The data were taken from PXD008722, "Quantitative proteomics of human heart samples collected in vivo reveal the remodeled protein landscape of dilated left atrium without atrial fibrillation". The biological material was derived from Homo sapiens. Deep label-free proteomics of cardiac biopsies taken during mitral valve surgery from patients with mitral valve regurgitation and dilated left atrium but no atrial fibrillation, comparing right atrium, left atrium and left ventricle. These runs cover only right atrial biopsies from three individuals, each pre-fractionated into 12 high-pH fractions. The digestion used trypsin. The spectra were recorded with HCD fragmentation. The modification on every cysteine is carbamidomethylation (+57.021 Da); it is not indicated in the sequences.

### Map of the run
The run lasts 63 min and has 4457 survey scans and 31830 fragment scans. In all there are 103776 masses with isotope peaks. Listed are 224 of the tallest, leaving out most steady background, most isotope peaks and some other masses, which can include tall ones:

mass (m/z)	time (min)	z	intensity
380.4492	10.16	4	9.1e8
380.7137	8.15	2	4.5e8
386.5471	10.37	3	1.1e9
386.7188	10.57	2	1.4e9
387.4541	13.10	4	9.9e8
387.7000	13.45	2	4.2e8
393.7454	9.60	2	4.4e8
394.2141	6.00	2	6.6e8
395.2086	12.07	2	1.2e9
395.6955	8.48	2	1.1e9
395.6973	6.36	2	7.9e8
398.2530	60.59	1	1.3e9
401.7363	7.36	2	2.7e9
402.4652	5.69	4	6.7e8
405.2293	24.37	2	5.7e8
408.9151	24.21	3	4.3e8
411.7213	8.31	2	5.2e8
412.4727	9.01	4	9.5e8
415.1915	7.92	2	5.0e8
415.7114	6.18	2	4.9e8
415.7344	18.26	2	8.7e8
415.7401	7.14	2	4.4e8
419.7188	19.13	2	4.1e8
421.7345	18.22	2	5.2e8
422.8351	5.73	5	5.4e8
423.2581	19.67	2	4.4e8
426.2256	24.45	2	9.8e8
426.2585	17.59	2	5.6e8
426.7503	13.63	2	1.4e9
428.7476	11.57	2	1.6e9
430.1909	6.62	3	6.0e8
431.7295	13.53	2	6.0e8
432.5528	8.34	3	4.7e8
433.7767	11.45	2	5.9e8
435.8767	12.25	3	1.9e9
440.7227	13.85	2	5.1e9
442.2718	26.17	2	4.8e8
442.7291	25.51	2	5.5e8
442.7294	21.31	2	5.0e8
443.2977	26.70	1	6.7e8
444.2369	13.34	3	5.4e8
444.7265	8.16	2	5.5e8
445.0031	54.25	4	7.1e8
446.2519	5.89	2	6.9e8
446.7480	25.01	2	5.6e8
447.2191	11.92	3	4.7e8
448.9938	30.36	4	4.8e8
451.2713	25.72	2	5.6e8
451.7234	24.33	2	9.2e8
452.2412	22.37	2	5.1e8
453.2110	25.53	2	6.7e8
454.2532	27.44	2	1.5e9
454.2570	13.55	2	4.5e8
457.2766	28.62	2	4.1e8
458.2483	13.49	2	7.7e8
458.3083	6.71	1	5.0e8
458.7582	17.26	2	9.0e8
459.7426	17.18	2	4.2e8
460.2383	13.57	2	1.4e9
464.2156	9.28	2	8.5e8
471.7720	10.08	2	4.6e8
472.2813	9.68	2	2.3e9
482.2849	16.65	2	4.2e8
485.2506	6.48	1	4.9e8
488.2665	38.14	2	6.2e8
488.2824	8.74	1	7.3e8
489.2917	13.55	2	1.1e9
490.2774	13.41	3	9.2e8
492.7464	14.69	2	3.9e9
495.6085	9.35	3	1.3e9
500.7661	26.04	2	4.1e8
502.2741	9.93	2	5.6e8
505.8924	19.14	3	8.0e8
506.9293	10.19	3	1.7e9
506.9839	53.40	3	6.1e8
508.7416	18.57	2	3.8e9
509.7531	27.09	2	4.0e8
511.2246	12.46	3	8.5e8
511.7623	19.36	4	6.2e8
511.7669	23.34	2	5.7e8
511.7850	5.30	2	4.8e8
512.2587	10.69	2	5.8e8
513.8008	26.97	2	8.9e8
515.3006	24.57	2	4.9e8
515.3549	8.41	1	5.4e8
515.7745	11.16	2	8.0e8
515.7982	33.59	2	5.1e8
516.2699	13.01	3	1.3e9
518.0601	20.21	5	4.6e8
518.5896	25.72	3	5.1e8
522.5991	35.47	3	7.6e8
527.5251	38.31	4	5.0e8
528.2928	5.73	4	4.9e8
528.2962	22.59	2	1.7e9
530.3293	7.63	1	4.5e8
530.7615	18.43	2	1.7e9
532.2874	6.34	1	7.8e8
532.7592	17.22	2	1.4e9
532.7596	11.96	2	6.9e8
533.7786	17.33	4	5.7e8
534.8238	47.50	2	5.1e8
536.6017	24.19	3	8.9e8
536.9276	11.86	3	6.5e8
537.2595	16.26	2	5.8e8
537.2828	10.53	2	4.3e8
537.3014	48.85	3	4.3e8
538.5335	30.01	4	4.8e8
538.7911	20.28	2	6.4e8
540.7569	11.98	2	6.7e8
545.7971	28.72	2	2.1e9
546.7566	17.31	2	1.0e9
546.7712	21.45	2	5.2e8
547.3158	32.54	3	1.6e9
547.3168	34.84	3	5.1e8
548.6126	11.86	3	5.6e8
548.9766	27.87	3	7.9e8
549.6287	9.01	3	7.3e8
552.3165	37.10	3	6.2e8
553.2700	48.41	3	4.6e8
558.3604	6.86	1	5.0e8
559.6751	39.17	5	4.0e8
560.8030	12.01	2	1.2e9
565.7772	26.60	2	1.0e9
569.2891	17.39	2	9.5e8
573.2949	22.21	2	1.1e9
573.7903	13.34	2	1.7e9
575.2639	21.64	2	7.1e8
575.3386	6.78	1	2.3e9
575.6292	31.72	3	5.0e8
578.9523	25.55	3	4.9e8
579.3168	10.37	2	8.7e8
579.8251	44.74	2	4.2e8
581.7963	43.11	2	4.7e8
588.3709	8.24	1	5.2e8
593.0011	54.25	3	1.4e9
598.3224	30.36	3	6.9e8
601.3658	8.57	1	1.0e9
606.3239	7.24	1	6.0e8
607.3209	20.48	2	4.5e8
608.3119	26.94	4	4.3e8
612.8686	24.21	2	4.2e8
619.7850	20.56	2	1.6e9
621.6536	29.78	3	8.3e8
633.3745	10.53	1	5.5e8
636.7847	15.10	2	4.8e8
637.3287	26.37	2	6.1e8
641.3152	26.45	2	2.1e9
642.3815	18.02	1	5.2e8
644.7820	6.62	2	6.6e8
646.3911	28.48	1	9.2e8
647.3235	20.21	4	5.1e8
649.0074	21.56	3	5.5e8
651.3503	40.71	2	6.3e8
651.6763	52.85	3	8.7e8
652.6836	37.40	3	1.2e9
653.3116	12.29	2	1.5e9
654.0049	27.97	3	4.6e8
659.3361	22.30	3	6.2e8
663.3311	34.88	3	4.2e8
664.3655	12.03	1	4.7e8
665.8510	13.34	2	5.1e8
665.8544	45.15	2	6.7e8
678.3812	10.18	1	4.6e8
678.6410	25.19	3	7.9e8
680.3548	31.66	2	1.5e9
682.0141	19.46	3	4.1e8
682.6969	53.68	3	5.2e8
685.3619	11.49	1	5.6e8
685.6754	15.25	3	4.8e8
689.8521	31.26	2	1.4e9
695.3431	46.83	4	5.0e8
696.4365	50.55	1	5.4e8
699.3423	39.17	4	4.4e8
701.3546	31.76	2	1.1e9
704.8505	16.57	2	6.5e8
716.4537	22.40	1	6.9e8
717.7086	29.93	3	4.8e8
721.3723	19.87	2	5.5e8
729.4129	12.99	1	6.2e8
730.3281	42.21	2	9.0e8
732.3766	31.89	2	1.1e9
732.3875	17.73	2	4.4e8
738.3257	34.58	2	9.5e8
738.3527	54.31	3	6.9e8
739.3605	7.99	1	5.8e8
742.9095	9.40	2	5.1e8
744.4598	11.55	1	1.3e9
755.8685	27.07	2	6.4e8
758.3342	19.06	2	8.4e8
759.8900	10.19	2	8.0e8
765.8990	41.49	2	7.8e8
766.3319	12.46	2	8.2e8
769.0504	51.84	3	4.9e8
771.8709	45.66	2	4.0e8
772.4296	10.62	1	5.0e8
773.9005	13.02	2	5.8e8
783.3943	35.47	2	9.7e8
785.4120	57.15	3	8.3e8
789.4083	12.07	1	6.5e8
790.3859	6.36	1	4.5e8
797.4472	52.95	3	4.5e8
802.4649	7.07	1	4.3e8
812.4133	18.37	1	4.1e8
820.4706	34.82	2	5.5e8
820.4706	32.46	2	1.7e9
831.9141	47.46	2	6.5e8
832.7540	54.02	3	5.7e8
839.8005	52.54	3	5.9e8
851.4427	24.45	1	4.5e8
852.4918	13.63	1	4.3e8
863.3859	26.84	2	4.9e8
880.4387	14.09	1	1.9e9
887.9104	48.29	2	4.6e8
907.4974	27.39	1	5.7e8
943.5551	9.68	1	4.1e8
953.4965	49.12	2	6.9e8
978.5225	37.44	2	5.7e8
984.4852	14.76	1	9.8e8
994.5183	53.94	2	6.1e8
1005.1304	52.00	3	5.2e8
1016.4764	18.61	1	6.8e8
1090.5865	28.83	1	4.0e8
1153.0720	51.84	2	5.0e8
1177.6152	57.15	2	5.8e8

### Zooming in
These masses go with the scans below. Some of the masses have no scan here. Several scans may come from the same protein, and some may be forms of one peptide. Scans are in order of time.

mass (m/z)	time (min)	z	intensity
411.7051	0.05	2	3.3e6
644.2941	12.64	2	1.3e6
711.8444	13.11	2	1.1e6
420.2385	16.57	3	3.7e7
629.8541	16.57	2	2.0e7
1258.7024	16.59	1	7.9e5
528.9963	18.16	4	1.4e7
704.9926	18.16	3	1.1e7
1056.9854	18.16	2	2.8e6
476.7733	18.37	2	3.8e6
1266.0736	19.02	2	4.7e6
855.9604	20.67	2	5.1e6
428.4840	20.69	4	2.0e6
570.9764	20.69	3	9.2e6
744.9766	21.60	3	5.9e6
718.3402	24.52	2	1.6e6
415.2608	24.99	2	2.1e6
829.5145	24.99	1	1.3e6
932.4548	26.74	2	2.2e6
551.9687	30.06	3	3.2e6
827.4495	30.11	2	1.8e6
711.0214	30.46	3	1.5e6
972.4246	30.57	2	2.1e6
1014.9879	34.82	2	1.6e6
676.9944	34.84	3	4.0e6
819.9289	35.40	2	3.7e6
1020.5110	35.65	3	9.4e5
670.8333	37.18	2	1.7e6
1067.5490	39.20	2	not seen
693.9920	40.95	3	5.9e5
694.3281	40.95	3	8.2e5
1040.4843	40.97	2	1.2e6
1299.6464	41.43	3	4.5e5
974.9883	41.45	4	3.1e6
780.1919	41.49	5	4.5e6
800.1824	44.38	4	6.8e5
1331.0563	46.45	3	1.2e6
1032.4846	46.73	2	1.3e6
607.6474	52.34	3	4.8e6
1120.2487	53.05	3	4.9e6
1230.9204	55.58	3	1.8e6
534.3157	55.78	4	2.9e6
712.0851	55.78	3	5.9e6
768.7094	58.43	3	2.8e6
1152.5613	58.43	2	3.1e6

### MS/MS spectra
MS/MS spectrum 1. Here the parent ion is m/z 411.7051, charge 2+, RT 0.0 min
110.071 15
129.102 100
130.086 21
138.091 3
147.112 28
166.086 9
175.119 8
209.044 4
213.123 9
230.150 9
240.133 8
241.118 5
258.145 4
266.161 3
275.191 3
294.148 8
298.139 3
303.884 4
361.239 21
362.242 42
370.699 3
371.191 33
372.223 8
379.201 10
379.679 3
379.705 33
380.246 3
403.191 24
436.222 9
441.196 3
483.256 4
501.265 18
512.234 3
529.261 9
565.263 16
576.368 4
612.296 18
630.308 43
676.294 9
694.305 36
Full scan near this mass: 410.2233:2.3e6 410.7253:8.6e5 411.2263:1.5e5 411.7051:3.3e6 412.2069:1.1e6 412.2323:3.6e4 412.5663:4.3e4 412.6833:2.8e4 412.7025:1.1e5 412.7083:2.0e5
Peptide call: KEEAAM[+15.9949]K
Estimated confidence: 99%
Identified fragments:
129.102 y_1-H2O+
130.086 y_1-NH3+
147.112 y_1+
230.150 a_2+
240.133 b_2-H2O+
241.118 b_2-NH3+
258.145 b_2+
294.148 y_2+
372.223 y_4-CH4SO+
379.705 precursor-CH4SO++
403.191 precursor-NH3++
436.222 y_4+
441.196 b_4-NH3+
501.265 a_5+
512.234 b_5-NH3+
529.261 b_5+
565.263 y_5+
612.296 b_6-CH4SO+
630.308 y_6-CH4SO+
676.294 b_6+
694.305 y_6+

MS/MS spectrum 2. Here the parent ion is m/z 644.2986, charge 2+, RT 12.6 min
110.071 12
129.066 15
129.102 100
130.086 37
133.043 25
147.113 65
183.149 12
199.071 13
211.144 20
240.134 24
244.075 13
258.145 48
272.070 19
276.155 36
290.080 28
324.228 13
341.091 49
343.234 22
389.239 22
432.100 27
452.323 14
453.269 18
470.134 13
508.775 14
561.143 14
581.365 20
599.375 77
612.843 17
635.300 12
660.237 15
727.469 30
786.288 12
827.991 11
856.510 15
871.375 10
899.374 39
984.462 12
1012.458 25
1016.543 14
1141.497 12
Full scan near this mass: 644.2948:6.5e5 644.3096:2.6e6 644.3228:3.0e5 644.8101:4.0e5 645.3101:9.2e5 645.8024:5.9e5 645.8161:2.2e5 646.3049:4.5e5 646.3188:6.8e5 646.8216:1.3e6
Peptide call: [-17.0265]-QCKEEPKEEK
Estimated confidence: 90%
Identified fragments:
129.102 y_1-H2O+
130.086 y_1-NH3+
133.043 imm C(cam)
147.113 y_1+
244.075 a_2+
258.145 y_2-H2O+
272.070 b_2+
276.155 y_2+
508.775 y_8++
635.300 precursor-H2O++
984.462 a_8+
1012.458 b_8+
1016.543 y_8+
1141.497 b_9+

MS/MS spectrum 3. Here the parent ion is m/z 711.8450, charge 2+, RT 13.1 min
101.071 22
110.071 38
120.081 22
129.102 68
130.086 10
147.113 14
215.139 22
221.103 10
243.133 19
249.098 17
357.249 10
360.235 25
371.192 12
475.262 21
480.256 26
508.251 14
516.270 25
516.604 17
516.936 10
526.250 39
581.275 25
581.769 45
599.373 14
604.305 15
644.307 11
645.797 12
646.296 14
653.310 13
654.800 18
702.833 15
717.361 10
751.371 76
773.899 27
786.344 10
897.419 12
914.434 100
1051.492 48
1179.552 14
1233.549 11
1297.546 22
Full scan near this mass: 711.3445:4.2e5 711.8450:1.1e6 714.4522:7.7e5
Peptide call: IEQHYFEDRGK as its M+1 isotope
Estimated confidence: 99%
Identified fragments:
101.071 imm Q
110.071 imm H
120.081 imm F
129.102 y_1-H2O+
130.086 y_1-NH3+
147.113 y_1+
215.139 a_2+
243.133 b_2+
360.235 y_3+
371.192 b_3+
475.262 y_4+
480.256 a_4+
508.251 b_4+
526.250 y_8++
581.275 y_9-H2O++
581.769 y_9-NH3++
604.305 y_5+
645.797 y_10-H2O++
646.296 y_10-H2O++ isotope
653.310 b_5-H2O+
654.800 y_10++
702.833 precursor-NH3++
751.371 y_6+
914.434 y_7+
1051.492 y_8+
1179.552 y_9+

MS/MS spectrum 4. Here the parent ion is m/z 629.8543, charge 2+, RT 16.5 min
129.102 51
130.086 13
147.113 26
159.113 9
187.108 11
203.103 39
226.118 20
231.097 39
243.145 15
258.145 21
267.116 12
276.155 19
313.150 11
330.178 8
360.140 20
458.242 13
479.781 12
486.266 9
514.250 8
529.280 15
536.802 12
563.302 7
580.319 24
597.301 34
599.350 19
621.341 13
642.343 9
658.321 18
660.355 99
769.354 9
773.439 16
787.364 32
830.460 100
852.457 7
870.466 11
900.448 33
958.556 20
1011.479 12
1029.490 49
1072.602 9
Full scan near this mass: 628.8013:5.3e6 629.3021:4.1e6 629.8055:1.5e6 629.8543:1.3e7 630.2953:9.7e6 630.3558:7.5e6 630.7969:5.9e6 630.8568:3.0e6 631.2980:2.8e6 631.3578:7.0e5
Peptide call: VSNKGLPSSIEK
Estimated confidence: 99%
Identified fragments:
129.102 y_1-H2O+
130.086 y_1-NH3+
147.113 y_1+
159.113 a_2+
187.108 b_2+
243.145 internal NK
258.145 y_2-H2O+
276.155 y_2+
330.178 internal SNK
479.781 y_9++
486.266 b_5+
514.250 internal PSSIE
536.802 y_10++
563.302 y_5+
580.319 y_11++
599.350 b_6+
621.341 precursor-NH3++
642.343 y_6-H2O+
660.355 y_6+
773.439 y_7+
830.460 y_8+
852.457 b_9-H2O+
870.466 b_9+
958.556 y_9+
1072.602 y_10+

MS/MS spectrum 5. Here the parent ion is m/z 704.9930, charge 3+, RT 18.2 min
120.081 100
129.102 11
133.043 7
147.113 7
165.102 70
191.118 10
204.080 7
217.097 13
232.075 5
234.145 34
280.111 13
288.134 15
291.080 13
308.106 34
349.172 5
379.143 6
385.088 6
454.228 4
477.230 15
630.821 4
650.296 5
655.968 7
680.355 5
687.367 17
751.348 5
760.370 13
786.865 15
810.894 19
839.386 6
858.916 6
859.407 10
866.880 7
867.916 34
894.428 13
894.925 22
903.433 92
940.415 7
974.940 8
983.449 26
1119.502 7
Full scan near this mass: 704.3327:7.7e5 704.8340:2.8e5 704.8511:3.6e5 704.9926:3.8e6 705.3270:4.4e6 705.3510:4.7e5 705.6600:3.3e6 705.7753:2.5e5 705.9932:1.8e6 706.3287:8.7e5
Peptide call: FCANTCVECRKPIGADSK
Estimated confidence: 99%
Identified fragments:
120.081 imm F
129.102 y_1-H2O+
133.043 imm C(cam)
147.113 y_1+
204.080 internal CA-CO
232.075 internal CA
234.145 y_2+
280.111 a_2+
308.106 b_2+
349.172 y_3+
379.143 b_3+
454.228 internal PIGAD
477.230 y_5+
630.821 y_11++
655.968 y_17+++
680.355 y_12++
687.367 y_7+
760.370 y_13++
810.894 y_14++
858.916 y_15-H2O++
859.407 y_15-NH3++
867.916 y_15++
894.428 y_16-H2O++
894.925 y_16-NH3++
903.433 y_16++
940.415 b_16++
983.449 y_17++

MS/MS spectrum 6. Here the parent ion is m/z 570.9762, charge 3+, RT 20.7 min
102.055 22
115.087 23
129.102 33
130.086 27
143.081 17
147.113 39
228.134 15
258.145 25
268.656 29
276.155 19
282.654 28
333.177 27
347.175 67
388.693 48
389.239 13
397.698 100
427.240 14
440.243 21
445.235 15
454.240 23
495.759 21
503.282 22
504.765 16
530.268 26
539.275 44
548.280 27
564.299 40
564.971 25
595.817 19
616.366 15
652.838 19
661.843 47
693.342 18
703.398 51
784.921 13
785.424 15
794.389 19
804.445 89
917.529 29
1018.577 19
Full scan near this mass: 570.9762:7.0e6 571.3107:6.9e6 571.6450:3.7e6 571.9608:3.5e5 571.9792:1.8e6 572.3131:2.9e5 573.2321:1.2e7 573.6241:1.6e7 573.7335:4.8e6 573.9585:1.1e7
Peptide call: AAQRHETLTSLNLEK
Estimated confidence: 99%
Identified fragments:
102.055 imm E
115.087 a_2+
129.102 y_1-H2O+
130.086 y_1-NH3+
143.081 b_2+
147.113 y_1+
228.134 internal LN
258.145 y_2-H2O+
276.155 y_2+
282.654 b_5++
347.175 b_6++
388.693 b_7-H2O++
389.239 y_3+
397.698 b_7++
427.240 b_4+
445.235 b_8-H2O++
454.240 b_8++
495.759 b_9-H2O++
503.282 y_4+
504.765 b_9++
539.275 b_10-H2O++
548.280 b_10++
564.299 b_5+
564.971 precursor-H2O+++
595.817 b_11-H2O++
616.366 y_5+
652.838 b_12-H2O++
661.843 b_12++
693.342 b_6+
703.398 y_6+
784.921 y_13++
785.424 y_13++ isotope
794.389 b_7+
804.445 y_7+
917.529 y_8+
1018.577 y_9+

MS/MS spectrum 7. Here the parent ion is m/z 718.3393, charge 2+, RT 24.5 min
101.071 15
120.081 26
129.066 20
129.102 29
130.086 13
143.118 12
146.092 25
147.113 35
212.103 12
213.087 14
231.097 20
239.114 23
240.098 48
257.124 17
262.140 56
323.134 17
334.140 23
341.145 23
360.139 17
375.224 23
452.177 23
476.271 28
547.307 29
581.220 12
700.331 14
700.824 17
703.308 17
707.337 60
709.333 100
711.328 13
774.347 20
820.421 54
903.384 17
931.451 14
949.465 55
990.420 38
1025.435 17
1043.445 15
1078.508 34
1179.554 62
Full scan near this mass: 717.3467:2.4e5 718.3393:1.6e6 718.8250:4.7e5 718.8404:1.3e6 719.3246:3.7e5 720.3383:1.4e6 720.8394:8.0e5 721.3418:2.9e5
Peptide call: QQTEELCATIDK
Estimated confidence: 99%
Identified fragments:
101.071 a_1+
129.102 y_1-H2O+
130.086 y_1-NH3+
147.113 y_1+
213.087 internal TE-H2O
231.097 internal TE
239.114 b_2-H2O+
240.098 b_2-NH3+
257.124 b_2+
262.140 y_2+
341.145 b_3-NH3+
360.139 internal TEE
375.224 y_3+
476.271 y_4+
547.307 y_5+
707.337 y_6+
709.333 precursor-H2O++
711.328 b_6-H2O+
820.421 y_7+
931.451 y_8-H2O+
949.465 y_8+
1043.445 b_9-H2O+
1078.508 y_9+
1179.554 y_10+

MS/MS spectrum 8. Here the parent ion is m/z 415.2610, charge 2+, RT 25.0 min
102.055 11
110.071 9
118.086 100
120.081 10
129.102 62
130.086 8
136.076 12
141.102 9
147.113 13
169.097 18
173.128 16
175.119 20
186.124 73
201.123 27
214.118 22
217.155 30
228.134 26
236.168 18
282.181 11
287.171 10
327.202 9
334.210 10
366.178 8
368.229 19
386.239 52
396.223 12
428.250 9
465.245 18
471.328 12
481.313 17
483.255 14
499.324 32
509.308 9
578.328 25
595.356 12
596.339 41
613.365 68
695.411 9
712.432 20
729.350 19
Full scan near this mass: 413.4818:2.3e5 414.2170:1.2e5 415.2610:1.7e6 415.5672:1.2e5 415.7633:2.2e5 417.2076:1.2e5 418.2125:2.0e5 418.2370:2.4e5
Peptide call: GKTVINVV
Estimated confidence: 99%
Identified fragments:
118.086 y_1+
169.097 b_2-NH3+
173.128 internal TV-CO
186.124 b_2+
201.123 internal TV
214.118 internal NV
217.155 y_2+
228.134 internal IN
287.171 b_3+
327.202 internal VIN
368.229 b_4-H2O+
386.239 b_4+
428.250 internal TVIN
471.328 a_5+
481.313 b_5-H2O+
499.324 b_5+
595.356 b_6-H2O+
596.339 b_6-NH3+
613.365 b_6+
695.411 b_7-NH3+
712.432 b_7+

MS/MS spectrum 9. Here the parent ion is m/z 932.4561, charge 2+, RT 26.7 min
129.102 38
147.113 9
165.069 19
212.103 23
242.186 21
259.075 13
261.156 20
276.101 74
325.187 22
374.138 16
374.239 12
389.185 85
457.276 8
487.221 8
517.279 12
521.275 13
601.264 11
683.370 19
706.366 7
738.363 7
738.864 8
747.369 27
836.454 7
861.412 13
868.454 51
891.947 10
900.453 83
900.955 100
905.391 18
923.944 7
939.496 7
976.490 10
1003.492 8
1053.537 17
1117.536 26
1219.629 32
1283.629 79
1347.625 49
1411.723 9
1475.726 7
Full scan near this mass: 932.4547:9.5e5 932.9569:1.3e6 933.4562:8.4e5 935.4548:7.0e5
Peptide call: MQLKPM[+31.9898]EINPEM[+15.9949]LNK
Estimated confidence: 30%
Could also be: M[+31.9898]QLKPMEINPEM[+15.9949]LNK (10%)
The site of the modification is ambiguous.
Identified fragments (top candidate):
129.102 y_1-H2O+
147.113 y_1+
261.156 y_2+
374.239 y_3+
457.276 y_4-CH4SO+
521.275 y_4+
683.370 y_6-CH4SO+
747.369 y_6+
861.412 y_7+
900.453 precursor-CH4SO++
900.955 precursor-CH4SO++ isotope
923.944 precursor-NH3++
1003.492 b_8+
1117.536 b_9+

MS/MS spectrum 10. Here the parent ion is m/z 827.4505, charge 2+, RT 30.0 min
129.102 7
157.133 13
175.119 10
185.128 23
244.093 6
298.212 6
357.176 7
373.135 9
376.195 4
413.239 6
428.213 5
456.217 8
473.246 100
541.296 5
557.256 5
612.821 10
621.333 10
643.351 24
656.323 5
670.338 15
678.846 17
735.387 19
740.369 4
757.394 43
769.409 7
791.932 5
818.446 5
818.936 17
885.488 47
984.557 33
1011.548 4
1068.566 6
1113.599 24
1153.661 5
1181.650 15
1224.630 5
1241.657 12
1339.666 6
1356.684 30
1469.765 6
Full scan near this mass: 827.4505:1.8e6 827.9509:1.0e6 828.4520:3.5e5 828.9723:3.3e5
Peptide call: ALIDQEVKNGIPSNR
Estimated confidence: 99%
Identified fragments:
157.133 a_2+
175.119 y_1+
185.128 b_2+
244.093 internal DQ
298.212 b_3+
357.176 internal IDQ
373.135 internal DQE
376.195 y_3+
413.239 b_4+
456.217 y_4-NH3+
473.246 y_4+
541.296 b_5+
612.821 y_11-NH3++
621.333 y_11++
643.351 y_6+
670.338 b_6+
678.846 y_12++
735.387 y_13++
740.369 y_7-NH3+
757.394 y_7+
769.409 b_7+
791.932 y_14++
818.446 precursor-H2O++
818.936 precursor-NH3++
885.488 y_8+
984.557 y_9+
1011.548 b_9+
1068.566 b_10+
1113.599 y_10+
1153.661 a_11+
1181.650 b_11+
1224.630 y_11-NH3+
1241.657 y_11+
1339.666 y_12-NH3+
1356.684 y_12+
1469.765 y_13+

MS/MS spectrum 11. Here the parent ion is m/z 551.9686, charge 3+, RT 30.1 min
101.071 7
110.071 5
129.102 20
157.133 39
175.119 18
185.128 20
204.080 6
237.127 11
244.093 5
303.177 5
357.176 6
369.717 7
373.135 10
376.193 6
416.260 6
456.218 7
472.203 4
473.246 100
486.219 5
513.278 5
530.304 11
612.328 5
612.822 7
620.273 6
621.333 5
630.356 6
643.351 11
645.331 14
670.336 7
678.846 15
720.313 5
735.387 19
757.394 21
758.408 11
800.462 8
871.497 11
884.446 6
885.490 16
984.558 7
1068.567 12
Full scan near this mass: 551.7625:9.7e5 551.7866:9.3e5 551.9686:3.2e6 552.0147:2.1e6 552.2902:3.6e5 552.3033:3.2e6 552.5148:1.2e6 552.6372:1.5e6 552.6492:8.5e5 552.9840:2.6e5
The same neutral mass as scan 10, at another charge and at about the same time. Recurring here: scan 10's y_4+, y_6+, y_7+, y_8+, y_9+, y_11++, y_12++ and y_13++.
Peptide call: ALIDQEVKNGIPSNR
Estimated confidence: 99%
Identified fragments:
101.071 imm Q
157.133 a_2+
175.119 y_1+
185.128 b_2+
237.127 y_4++
244.093 internal DQ
357.176 internal IDQ
373.135 internal DQE
376.193 y_3+
456.218 y_4-NH3+
472.203 internal DQEV
473.246 y_4+
486.219 internal IDQE
612.328 y_11-H2O++
612.822 y_11-NH3++
621.333 y_11++
643.351 y_6+
670.336 b_6+
678.846 y_12++
735.387 y_13++
757.394 y_7+
885.490 y_8+
984.558 y_9+
1068.567 b_10+

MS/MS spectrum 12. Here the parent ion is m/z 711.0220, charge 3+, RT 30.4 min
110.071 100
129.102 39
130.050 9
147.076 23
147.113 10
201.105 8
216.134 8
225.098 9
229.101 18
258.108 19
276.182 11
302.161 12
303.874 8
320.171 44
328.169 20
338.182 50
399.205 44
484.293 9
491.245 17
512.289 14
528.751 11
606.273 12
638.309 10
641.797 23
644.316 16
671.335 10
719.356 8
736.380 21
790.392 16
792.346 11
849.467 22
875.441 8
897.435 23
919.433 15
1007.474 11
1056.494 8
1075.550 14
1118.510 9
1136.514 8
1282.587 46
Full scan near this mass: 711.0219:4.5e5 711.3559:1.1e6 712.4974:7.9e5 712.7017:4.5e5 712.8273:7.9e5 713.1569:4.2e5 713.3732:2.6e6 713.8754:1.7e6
Peptide call: LSHPMVAIPEHEALDSKEQ
Estimated confidence: 99%
Identified fragments:
110.071 imm H
130.050 y_1-NH3+
147.076 y_1+
201.105 internal PM-CO
216.134 internal SK
225.098 internal SH
229.101 internal PM
258.108 y_2-H2O+
320.171 b_3-H2O+
328.169 internal PMV
338.182 b_3+
399.205 internal PMVA
491.245 y_4+
512.289 internal PMVAI
528.751 y_9++
606.273 y_5+
641.797 y_11++
644.316 y_17+++
671.335 b_12++
719.356 y_6+
736.380 b_7+
790.392 y_7+
849.467 b_8+
897.435 y_16++
919.433 y_8+
1056.494 y_9+
1075.550 b_10+
1282.587 y_11+

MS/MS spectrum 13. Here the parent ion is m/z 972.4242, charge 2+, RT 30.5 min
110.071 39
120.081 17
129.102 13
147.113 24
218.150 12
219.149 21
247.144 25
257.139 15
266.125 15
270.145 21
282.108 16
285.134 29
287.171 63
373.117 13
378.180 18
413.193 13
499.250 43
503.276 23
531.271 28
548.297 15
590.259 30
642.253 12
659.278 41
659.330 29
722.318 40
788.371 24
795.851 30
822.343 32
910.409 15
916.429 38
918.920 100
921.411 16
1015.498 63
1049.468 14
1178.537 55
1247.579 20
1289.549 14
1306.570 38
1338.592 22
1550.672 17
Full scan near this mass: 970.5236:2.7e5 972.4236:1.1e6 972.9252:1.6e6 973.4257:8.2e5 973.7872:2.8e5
Peptide call: FVFHQEQVYCP[+15.9949]DCAK
Estimated confidence: 65%
Identified fragments:
110.071 imm H
120.081 imm F
129.102 y_1-H2O+
147.113 y_1+
218.150 y_2+
219.149 a_2+
247.144 b_2+
378.180 y_3+
413.193 internal FHQ
499.250 b_8-H2O++
503.276 a_4+
531.271 b_4+
659.330 b_5+
788.371 b_6+
916.429 b_7+
1015.498 b_8+
1338.592 b_10+

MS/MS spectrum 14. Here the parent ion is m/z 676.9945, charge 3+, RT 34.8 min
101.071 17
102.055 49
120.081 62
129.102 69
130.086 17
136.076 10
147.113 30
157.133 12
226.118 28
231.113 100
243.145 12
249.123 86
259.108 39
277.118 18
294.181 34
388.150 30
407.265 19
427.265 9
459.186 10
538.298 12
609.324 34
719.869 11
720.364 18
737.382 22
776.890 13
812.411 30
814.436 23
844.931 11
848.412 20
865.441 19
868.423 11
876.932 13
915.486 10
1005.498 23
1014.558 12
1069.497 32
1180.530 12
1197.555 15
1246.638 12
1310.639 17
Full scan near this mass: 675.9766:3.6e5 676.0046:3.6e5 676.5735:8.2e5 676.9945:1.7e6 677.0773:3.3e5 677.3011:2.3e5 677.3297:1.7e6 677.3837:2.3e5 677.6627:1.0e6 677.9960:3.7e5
Peptide call: EFEANKLQGM[+15.9949]QQSDLFK
Estimated confidence: 99%
Identified fragments:
101.071 imm Q
102.055 a_1+
120.081 imm F
129.102 y_1-H2O+
130.086 y_1-NH3+
147.113 y_1+
243.145 internal NK
249.123 a_2+
259.108 b_2-H2O+
277.118 b_2+
294.181 y_2+
388.150 b_3-H2O+
407.265 y_3+
427.265 internal ANKL
459.186 b_4-H2O+
609.324 y_5+
719.869 y_12++
720.364 y_12++ isotope
737.382 y_6+
776.890 y_13++
812.411 y_14++
844.931 y_15-CH4SO++
848.412 y_7-NH3+
865.441 y_7+
868.423 y_15-NH3++
876.932 y_15++
1005.498 y_9-CH4SO+
1069.497 y_9+
1180.530 y_10-NH3+
1197.555 y_10+
1246.638 y_11-CH4SO+
1310.639 y_11+

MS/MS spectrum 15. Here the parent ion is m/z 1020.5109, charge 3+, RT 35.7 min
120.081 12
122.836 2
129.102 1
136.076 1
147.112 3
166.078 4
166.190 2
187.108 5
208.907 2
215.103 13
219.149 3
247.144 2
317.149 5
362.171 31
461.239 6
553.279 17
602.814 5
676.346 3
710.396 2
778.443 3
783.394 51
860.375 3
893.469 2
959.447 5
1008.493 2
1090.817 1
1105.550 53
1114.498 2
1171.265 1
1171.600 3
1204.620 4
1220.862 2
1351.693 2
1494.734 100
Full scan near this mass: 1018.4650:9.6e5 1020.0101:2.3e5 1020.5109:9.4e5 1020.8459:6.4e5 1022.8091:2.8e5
Peptide call: unknown

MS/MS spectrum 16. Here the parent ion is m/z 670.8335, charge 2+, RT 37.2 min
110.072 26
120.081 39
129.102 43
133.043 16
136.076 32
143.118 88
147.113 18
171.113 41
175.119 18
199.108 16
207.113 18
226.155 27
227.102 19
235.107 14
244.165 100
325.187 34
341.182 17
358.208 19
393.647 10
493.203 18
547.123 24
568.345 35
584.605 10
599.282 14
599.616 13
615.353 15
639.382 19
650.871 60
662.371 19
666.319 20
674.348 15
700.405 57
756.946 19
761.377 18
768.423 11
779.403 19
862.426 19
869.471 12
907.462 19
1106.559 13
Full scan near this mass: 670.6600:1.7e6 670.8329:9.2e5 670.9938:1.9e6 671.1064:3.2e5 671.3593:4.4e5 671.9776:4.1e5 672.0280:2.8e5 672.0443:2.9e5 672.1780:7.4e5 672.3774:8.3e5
Peptide call: AYAQQLTEW[+3.9949]AR
Estimated confidence: 35%
Identified fragments:
136.076 imm Y
175.119 y_1+
207.113 a_2+
235.107 b_2+
666.319 y_5+
779.403 y_6+
907.462 y_7+
1106.559 y_9+

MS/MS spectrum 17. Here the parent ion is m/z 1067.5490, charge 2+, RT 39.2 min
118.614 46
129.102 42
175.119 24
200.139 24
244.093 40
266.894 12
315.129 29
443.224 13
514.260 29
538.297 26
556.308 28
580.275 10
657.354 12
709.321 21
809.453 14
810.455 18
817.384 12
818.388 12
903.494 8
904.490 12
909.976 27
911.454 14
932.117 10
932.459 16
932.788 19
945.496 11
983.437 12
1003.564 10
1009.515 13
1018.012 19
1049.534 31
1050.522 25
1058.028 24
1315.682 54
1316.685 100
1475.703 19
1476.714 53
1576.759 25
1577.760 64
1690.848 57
Peptide call: DQAKLTCPSEVSGTILQER as its M+2 isotope
Estimated confidence: 65%
Could also be: DQAKLTCPSEVSGTILQ[+0.9840]ER as its M+1 isotope (20%)
Deamidation and a 13C precursor both add about 1 Da.
Identified fragments (top candidate):
175.119 y_1+
244.093 b_2+
315.129 b_3+
443.224 b_4+
538.297 b_5-H2O+
556.308 b_5+
657.354 b_6+
817.384 b_7+
818.388 b_7+ isotope
903.494 y_8+
904.490 y_8+ isotope
1058.028 precursor-NH3++
1315.682 y_12+
1316.685 y_12+ isotope
1475.703 y_13+
1476.714 y_13+ isotope
1576.759 y_14+
1577.760 y_14+ isotope

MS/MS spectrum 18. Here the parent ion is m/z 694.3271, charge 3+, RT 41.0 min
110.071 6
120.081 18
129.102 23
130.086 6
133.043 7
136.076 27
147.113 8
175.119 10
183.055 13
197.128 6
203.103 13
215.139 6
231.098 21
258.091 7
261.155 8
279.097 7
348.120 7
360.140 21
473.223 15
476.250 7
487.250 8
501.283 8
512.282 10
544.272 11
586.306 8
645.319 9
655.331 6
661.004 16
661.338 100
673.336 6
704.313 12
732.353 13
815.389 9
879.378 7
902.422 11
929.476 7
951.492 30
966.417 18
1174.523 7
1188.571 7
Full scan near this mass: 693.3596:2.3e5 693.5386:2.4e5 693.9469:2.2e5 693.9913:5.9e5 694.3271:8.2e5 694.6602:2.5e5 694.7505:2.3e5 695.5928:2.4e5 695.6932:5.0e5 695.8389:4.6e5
Peptide call: TEELISPCALSM[+15.9949]STGPENK as its M+1 isotope
Estimated confidence: 99%
Identified fragments:
129.102 y_1-H2O+
130.086 y_1-NH3+
133.043 imm C(cam)
147.113 y_1+
203.103 a_2+
231.098 b_2+
261.155 y_2+
360.140 b_3+
473.223 b_4+
487.250 y_4+
544.272 y_5+
586.306 b_5+
645.319 y_6+
655.331 b_6-H2O+
673.336 b_6+
704.313 y_13++
732.353 y_7+
815.389 y_8-CH4SO+
879.378 y_8+
902.422 y_9-CH4SO+
966.417 y_9+

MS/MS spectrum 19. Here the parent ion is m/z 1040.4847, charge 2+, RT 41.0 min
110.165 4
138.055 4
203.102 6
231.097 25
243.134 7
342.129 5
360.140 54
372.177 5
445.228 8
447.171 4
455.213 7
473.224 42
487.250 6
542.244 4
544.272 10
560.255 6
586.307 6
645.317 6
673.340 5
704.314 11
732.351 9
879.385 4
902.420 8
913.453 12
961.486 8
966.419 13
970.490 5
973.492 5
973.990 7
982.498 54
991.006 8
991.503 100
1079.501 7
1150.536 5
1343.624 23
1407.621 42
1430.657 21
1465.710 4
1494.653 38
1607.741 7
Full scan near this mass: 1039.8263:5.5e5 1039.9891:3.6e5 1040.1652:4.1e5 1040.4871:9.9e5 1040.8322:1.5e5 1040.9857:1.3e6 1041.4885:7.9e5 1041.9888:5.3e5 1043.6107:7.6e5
Peptide call: TEELISPCALSM[+15.9949]STGPENK
Estimated confidence: 99%
Identified fragments:
203.102 a_2+
231.097 b_2+
243.134 internal EL
342.129 b_3-H2O+
360.140 b_3+
372.177 internal EEL
445.228 a_4+
455.213 b_4-H2O+
473.224 b_4+
487.250 y_4+
544.272 y_5+
586.307 b_5+
645.317 y_6+
673.340 b_6+
704.314 y_13++
732.351 y_7+
879.385 y_8+
902.420 y_9-CH4SO+
966.419 y_9+
1079.501 y_10+
1150.536 y_11+
1343.624 y_13-CH4SO+
1407.621 y_13+
1430.657 y_14-CH4SO+
1494.653 y_14+
1607.741 y_15+

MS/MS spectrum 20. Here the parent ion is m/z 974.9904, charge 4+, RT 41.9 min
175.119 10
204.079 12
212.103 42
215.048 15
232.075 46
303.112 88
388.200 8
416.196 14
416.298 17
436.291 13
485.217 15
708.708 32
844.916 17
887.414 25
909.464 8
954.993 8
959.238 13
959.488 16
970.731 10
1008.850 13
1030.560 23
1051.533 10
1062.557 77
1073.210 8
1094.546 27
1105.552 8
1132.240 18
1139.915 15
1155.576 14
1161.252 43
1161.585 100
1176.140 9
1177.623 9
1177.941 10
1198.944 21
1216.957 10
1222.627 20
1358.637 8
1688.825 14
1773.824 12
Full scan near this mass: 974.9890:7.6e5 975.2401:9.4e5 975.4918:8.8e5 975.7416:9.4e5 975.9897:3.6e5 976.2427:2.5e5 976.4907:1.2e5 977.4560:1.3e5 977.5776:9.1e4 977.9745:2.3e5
Peptide call: ACALSIEESCRPGDKVPPIKPNAGEESVM[+15.9949]NLDKLR
Estimated confidence: 90%
Identified fragments:
175.119 y_1+
204.079 a_2+
212.103 internal PN
232.075 b_2+
303.112 b_3+
388.200 a_4+
416.196 b_4+
416.298 y_3+
436.291 internal PPIK
485.217 b_5-H2O+
708.708 y_19+++
844.916 y_15++
887.414 b_16++
970.731 precursor-NH3++++
1030.560 y_19-CH4SO++
1051.533 y_28+++
1062.557 y_19++
1094.546 y_29+++
1132.240 y_30+++
1161.252 y_31+++
1161.585 y_31+++ isotope
1176.140 y_21++
1198.944 y_32+++
1222.627 y_33+++
1688.825 y_15+
1773.824 b_16+

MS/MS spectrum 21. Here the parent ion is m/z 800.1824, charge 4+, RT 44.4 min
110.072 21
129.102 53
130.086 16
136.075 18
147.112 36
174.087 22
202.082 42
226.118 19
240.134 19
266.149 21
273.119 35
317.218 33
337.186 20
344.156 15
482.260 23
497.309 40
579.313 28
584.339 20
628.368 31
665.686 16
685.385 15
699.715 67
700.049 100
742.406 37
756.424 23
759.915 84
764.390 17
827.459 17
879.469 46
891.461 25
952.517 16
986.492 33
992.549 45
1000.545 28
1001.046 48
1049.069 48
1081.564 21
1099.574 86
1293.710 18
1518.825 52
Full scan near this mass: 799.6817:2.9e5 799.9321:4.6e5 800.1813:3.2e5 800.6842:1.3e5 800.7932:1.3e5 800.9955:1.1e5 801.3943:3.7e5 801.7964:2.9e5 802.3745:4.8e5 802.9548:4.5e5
Peptide call: NSAAATSPKGTLPPAALEPQTTVIHNPVDGIK as its M+2 isotope
Estimated confidence: 90%
Identified fragments:
110.072 imm H
129.102 y_1-H2O+
130.086 y_1-NH3+
147.112 y_1+
174.087 a_2+
202.082 b_2+
226.118 internal PQ
240.134 internal PAA
266.149 internal PPA
273.119 b_3+
317.218 y_3+
337.186 internal PPAA
344.156 b_4+
482.260 internal PAALE
497.309 internal PKGTL
579.313 internal PPAALE
628.368 y_6+
699.715 y_20+++
700.049 y_20+++ isotope
742.406 y_7+
759.915 y_14++
879.469 y_8+
986.492 b_11+
992.549 y_9+
1000.545 y_19++
1001.046 y_19++ isotope
1049.069 y_20++
1081.564 b_12-H2O+
1099.574 b_12+
1293.710 y_12+
1518.825 y_14+

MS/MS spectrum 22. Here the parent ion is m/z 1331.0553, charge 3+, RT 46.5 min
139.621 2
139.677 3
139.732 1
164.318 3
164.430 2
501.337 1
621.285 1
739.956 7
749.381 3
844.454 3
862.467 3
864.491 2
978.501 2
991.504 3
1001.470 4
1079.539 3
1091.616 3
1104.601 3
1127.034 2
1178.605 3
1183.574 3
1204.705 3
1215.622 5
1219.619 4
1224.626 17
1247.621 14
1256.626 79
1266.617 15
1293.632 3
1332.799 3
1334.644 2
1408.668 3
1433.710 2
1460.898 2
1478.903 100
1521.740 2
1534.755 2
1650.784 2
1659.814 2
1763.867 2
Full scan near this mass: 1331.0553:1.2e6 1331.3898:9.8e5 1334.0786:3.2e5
Peptide call: unknown

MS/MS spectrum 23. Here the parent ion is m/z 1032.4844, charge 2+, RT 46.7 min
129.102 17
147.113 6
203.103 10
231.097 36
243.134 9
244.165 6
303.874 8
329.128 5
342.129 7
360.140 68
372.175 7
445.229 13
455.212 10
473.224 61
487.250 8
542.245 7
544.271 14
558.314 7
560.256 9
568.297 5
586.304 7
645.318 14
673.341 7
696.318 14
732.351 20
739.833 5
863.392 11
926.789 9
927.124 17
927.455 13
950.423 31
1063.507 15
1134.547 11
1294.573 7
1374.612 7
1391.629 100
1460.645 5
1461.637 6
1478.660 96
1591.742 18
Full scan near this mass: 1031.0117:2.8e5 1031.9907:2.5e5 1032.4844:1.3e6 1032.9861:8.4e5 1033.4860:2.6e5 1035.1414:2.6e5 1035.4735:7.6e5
Relative to scan 19, the neutral mass is about 16.00 Da lighter. Shared peaks include that scan's b_3+, b_4+, b_5+, b_6+, y_4+, y_5+, y_6+ and y_7+. Moved by the same mass: that scan's y_8+ to 863.392, y_9+ to 950.423, y_10+ to 1063.507, y_11+ to 1134.547, y_13+ to 1391.629.
Peptide call: TEELISPCALSMSTGPENK
Estimated confidence: 99%
Identified fragments:
129.102 y_1-H2O+
147.113 y_1+
203.103 a_2+
231.097 b_2+
243.134 internal EL
329.128 internal PCA
342.129 b_3-H2O+
360.140 b_3+
372.175 internal EEL
445.229 a_4+
455.212 b_4-H2O+
473.224 b_4+
487.250 y_4+
544.271 y_5+
558.314 a_5+
568.297 b_5-H2O+
586.304 b_5+
645.318 y_6+
673.341 b_6+
696.318 y_13++
732.351 y_7+
739.833 y_14++
863.392 y_8+
950.423 y_9+
1063.507 y_10+
1134.547 y_11+
1294.573 y_12+
1374.612 y_13-NH3+
1391.629 y_13+
1460.645 y_14-H2O+
1461.637 y_14-NH3+
1478.660 y_14+
1591.742 y_15+

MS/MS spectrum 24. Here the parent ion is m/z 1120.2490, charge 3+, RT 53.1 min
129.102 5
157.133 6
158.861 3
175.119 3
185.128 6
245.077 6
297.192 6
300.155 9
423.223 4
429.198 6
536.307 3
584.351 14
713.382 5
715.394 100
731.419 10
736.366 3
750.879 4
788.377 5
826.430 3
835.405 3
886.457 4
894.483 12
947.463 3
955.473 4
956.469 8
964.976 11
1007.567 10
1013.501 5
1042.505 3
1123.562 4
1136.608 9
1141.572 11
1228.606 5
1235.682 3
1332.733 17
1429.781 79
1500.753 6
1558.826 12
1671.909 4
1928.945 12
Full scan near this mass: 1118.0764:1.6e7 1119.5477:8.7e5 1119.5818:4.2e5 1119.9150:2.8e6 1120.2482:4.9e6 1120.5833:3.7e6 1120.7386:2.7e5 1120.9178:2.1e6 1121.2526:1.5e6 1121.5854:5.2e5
Peptide call: ALDEPAKTESVSKDNTLEPPVELYFPAQLR as its M+1 isotope
Estimated confidence: 99%
Identified fragments:
157.133 a_2+
175.119 y_1+
185.128 b_2+
245.077 internal DE
297.192 internal PAK
300.155 b_3+
423.223 internal EPPV
429.198 b_4+
536.307 internal PPVEL
584.351 y_5+
715.394 y_12++
731.419 y_6+
736.366 b_14++
826.430 b_8+
835.405 b_16-NH3++
894.483 y_7+
955.473 b_9+
956.469 b_18-NH3++
964.976 b_18++
1007.567 y_8+
1013.501 b_19++
1042.505 b_10+
1123.562 b_11-H2O+
1136.608 y_9+
1141.572 b_11+
1228.606 b_12+
1235.682 y_10+
1332.733 y_11+
1429.781 y_12+
1558.826 y_13+
1671.909 y_14+
1928.945 b_18+

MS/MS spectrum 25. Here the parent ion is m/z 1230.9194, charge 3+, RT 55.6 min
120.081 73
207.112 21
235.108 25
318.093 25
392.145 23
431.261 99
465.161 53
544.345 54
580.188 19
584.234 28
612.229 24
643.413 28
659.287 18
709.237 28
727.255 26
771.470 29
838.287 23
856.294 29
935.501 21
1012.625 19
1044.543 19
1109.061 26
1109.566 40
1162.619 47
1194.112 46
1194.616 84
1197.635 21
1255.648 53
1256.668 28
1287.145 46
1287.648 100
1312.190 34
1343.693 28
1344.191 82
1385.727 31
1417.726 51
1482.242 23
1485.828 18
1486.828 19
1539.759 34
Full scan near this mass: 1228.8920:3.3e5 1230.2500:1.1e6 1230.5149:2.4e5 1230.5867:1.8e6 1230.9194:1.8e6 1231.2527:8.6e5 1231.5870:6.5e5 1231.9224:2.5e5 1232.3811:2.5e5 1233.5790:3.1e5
Peptide call: FSDDFDEFLDAGIEM[+15.9949]AGQAQTKEDQIQVIGNLK as its M+2 isotope
Estimated confidence: 99%
Identified fragments:
120.081 imm F
207.112 a_2+
235.108 b_2+
318.093 internal SDD
392.145 internal FDE
431.261 y_4+
465.161 b_4+
544.345 y_5+
584.234 a_5+
612.229 b_5+
643.413 y_6+
727.255 b_6+
771.470 y_7+
838.287 b_7-H2O+
856.294 b_7+
935.501 y_17++
1044.543 y_19++
1109.061 y_20++
1109.566 y_20++ isotope
1194.112 y_22++
1194.616 y_22++ isotope
1287.145 y_24++
1287.648 y_24++ isotope
1343.693 y_25++
1344.191 y_25++ isotope
1485.828 y_13+
1486.828 y_13+ isotope

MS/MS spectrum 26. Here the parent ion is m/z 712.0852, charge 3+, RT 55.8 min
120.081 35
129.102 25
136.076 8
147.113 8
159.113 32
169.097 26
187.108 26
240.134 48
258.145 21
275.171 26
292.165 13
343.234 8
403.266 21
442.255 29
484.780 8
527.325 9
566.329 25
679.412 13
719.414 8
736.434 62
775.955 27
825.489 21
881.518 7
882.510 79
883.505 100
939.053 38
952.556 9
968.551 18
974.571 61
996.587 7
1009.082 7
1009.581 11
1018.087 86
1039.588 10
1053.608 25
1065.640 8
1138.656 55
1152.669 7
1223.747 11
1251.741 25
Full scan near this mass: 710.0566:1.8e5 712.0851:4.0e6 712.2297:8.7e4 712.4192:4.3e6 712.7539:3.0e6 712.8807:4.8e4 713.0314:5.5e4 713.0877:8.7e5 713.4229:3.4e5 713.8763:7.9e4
Peptide call: VSALNVLRDLGIFGLYKGAK
Estimated confidence: 99%
Identified fragments:
120.081 imm F
129.102 y_1-H2O+
136.076 imm Y
147.113 y_1+
159.113 a_2+
169.097 b_2-H2O+
187.108 b_2+
240.134 b_3-H2O+
258.145 b_3+
275.171 y_3+
292.165 internal YK
403.266 y_4+
442.255 y_8++
484.780 b_9++
566.329 y_5+
679.412 y_6+
719.414 y_13++
736.434 y_7+
775.955 y_14++
825.489 y_15++
882.510 y_16++
883.505 y_8+
939.053 y_17++
968.551 b_9+
974.571 y_18++
996.587 y_9+
1009.082 y_19-H2O++
1009.581 y_19-NH3++
1018.087 y_19++
1053.608 y_10+
1138.656 b_11+
1223.747 a_12+
1251.741 b_12+

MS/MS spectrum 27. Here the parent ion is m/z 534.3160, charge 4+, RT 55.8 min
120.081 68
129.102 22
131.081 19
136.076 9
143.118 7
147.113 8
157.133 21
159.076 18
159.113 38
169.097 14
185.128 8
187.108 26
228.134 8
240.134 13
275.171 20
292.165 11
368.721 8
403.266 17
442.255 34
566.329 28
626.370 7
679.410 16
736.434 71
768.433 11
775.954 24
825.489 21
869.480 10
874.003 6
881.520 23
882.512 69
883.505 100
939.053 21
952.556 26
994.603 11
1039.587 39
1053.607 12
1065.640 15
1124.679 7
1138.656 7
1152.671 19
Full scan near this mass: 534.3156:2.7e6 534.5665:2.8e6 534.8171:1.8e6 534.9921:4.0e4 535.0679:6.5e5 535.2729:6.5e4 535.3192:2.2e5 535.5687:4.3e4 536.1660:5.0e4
Same neutral mass as scan 26, at another charge and at about the same time. Shared peaks include that scan's y_7+, y_8+, y_8++, y_10+, y_14++, y_15++, y_16++ and y_17++.
Peptide call: VSALNVLRDLGIFGLYKGAK
Estimated confidence: 99%
Identified fragments:
120.081 imm F
129.102 y_1-H2O+
131.081 internal SA-CO
136.076 imm Y
147.113 y_1+
157.133 internal AL-CO
159.076 internal SA
159.113 a_2+
169.097 b_2-H2O+
185.128 internal AL
187.108 b_2+
228.134 internal LN
240.134 b_3-H2O+
275.171 y_3+
292.165 internal YK
368.721 y_7++
403.266 y_4+
442.255 y_8++
566.329 y_5+
626.370 b_12++
679.410 y_6+
736.434 y_7+
775.954 y_14++
825.489 y_15++
874.003 y_16-NH3++
882.512 y_16++
883.505 y_8+
939.053 y_17++
1053.607 y_10+
1138.656 b_11+

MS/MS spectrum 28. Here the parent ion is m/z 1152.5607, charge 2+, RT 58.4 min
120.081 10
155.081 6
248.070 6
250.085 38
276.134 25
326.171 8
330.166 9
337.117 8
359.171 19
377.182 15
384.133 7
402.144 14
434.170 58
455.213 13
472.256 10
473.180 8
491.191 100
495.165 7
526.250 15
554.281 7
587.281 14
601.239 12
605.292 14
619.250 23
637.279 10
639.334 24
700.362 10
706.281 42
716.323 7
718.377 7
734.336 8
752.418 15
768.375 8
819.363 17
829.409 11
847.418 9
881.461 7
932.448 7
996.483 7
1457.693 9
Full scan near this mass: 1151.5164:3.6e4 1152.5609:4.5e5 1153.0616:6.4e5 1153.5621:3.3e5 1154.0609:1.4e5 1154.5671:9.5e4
Peptide call: FQTIDIEPDIEALLSQGPSCA
Estimated confidence: 99%
Identified fragments:
120.081 imm F
155.081 internal GP
248.070 internal SC
250.085 y_2+
276.134 b_2+
326.171 internal PDI
330.166 internal TID
337.117 y_3+
359.171 b_3-H2O+
377.182 b_3+
402.144 internal GPSC
434.170 y_4+
455.213 internal DIEP
472.256 b_4-H2O+
473.180 y_5-H2O+
491.191 y_5+
526.250 internal PDIEA
587.281 b_5-H2O+
601.239 y_6-H2O+
605.292 b_5+
619.250 y_6+
639.334 internal PDIEAL
700.362 b_6-H2O+
706.281 y_7+
718.377 b_6+
819.363 y_8+
829.409 b_7-H2O+
847.418 b_7+
932.448 y_9+
1457.693 y_14+

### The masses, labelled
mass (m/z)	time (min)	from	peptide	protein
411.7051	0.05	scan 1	KEEAAM[+15.9949]K	FAM162A
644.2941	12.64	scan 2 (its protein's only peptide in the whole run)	[-17.0265]-QCKEEPKEEK	SYMPK (rests on one peptide)
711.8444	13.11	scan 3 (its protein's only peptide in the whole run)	IEQHYFEDRGK as its M+1 isotope	MTX2 (rests on one peptide)
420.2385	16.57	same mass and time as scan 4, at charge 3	VSNKGLPSSIEK	IGHG4
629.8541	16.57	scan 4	VSNKGLPSSIEK	IGHG4
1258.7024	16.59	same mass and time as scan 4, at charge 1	VSNKGLPSSIEK	IGHG4
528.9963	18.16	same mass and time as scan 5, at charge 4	FCANTCVECRKPIGADSK	FHL1 (or a close relative)
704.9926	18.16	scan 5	FCANTCVECRKPIGADSK	FHL1 (or a close relative)
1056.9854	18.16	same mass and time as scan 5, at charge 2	FCANTCVECRKPIGADSK	FHL1 (or a close relative)
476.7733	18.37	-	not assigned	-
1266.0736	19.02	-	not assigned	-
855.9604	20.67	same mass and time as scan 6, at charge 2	AAQRHETLTSLNLEK	FAM162A
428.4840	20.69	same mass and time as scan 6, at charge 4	AAQRHETLTSLNLEK	FAM162A
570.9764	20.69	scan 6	AAQRHETLTSLNLEK	FAM162A
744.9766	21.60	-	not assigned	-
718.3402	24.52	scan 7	QQTEELCATIDK	MLIP
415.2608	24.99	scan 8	GKTVINVV	RTN4IP1
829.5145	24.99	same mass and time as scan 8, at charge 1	GKTVINVV	RTN4IP1
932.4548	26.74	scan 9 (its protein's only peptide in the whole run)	MQLKPM[+31.9898]EINPEM[+15.9949]LNK (only a guess)	UCHL1, if the peptide is right (rests on one peptide)
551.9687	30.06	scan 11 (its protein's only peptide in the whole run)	ALIDQEVKNGIPSNR	LYPLA1 (rests on one peptide)
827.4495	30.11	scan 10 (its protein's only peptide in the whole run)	ALIDQEVKNGIPSNR	LYPLA1 (rests on one peptide)
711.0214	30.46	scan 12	LSHPMVAIPEHEALDSKEQ	MLIP
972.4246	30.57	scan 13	FVFHQEQVYCP[+15.9949]DCAK (uncertain)	FHL1 (or a close relative), if the peptide is right
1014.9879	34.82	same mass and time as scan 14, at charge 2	EFEANKLQGM[+15.9949]QQSDLFK	MLIP
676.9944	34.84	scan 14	EFEANKLQGM[+15.9949]QQSDLFK	MLIP
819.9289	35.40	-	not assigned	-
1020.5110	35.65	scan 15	not assigned	-
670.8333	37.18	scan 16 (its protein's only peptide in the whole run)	AYAQQLTEW[+3.9949]AR (only a guess)	PACSIN2, if the peptide is right (rests on one peptide)
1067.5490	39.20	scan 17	DQAKLTCPSEVSGTILQER as its M+2 isotope (uncertain)	MLIP
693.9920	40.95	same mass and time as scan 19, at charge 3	TEELISPCALSM[+15.9949]STGPENK	MLIP
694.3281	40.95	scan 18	TEELISPCALSM[+15.9949]STGPENK as its M+1 isotope	MLIP
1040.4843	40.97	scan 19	TEELISPCALSM[+15.9949]STGPENK	MLIP
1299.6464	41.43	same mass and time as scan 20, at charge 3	ACALSIEESCRPGDKVPPIKPNAGEESVM[+15.9949]NLDKLR	SDHA
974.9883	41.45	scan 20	ACALSIEESCRPGDKVPPIKPNAGEESVM[+15.9949]NLDKLR	SDHA
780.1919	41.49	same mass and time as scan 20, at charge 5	ACALSIEESCRPGDKVPPIKPNAGEESVM[+15.9949]NLDKLR	SDHA
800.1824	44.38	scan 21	NSAAATSPKGTLPPAALEPQTTVIHNPVDGIK as its M+2 isotope	CAMK2B
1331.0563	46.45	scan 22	not assigned	-
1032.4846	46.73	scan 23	TEELISPCALSMSTGPENK	MLIP
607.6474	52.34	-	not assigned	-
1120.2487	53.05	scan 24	ALDEPAKTESVSKDNTLEPPVELYFPAQLR as its M+1 isotope	MLIP
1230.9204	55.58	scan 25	FSDDFDEFLDAGIEM[+15.9949]AGQAQTKEDQIQVIGNLK as its M+2 isotope	TLN2
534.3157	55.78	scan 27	VSALNVLRDLGIFGLYKGAK	SLC25A12
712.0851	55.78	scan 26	VSALNVLRDLGIFGLYKGAK	SLC25A12
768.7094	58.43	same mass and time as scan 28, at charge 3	FQTIDIEPDIEALLSQGPSCA	GPX1
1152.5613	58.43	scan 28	FQTIDIEPDIEALLSQGPSCA	GPX1

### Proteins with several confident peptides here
- Scans 1 and 6: 2 peptides of Protein FAM162A (FAM162A, Q96A26). These scans cover residues 125-139 and 144-150 of its 154 residues.
- Scans 7, 12, 14, 17, 18, 19, 23 and 24: 6 peptides of Muscular LMNA-interacting protein (MLIP, Q5VWP3). These scans cover residues 102-137, 718-736, 764-805 and 975-993 of its 993 residues.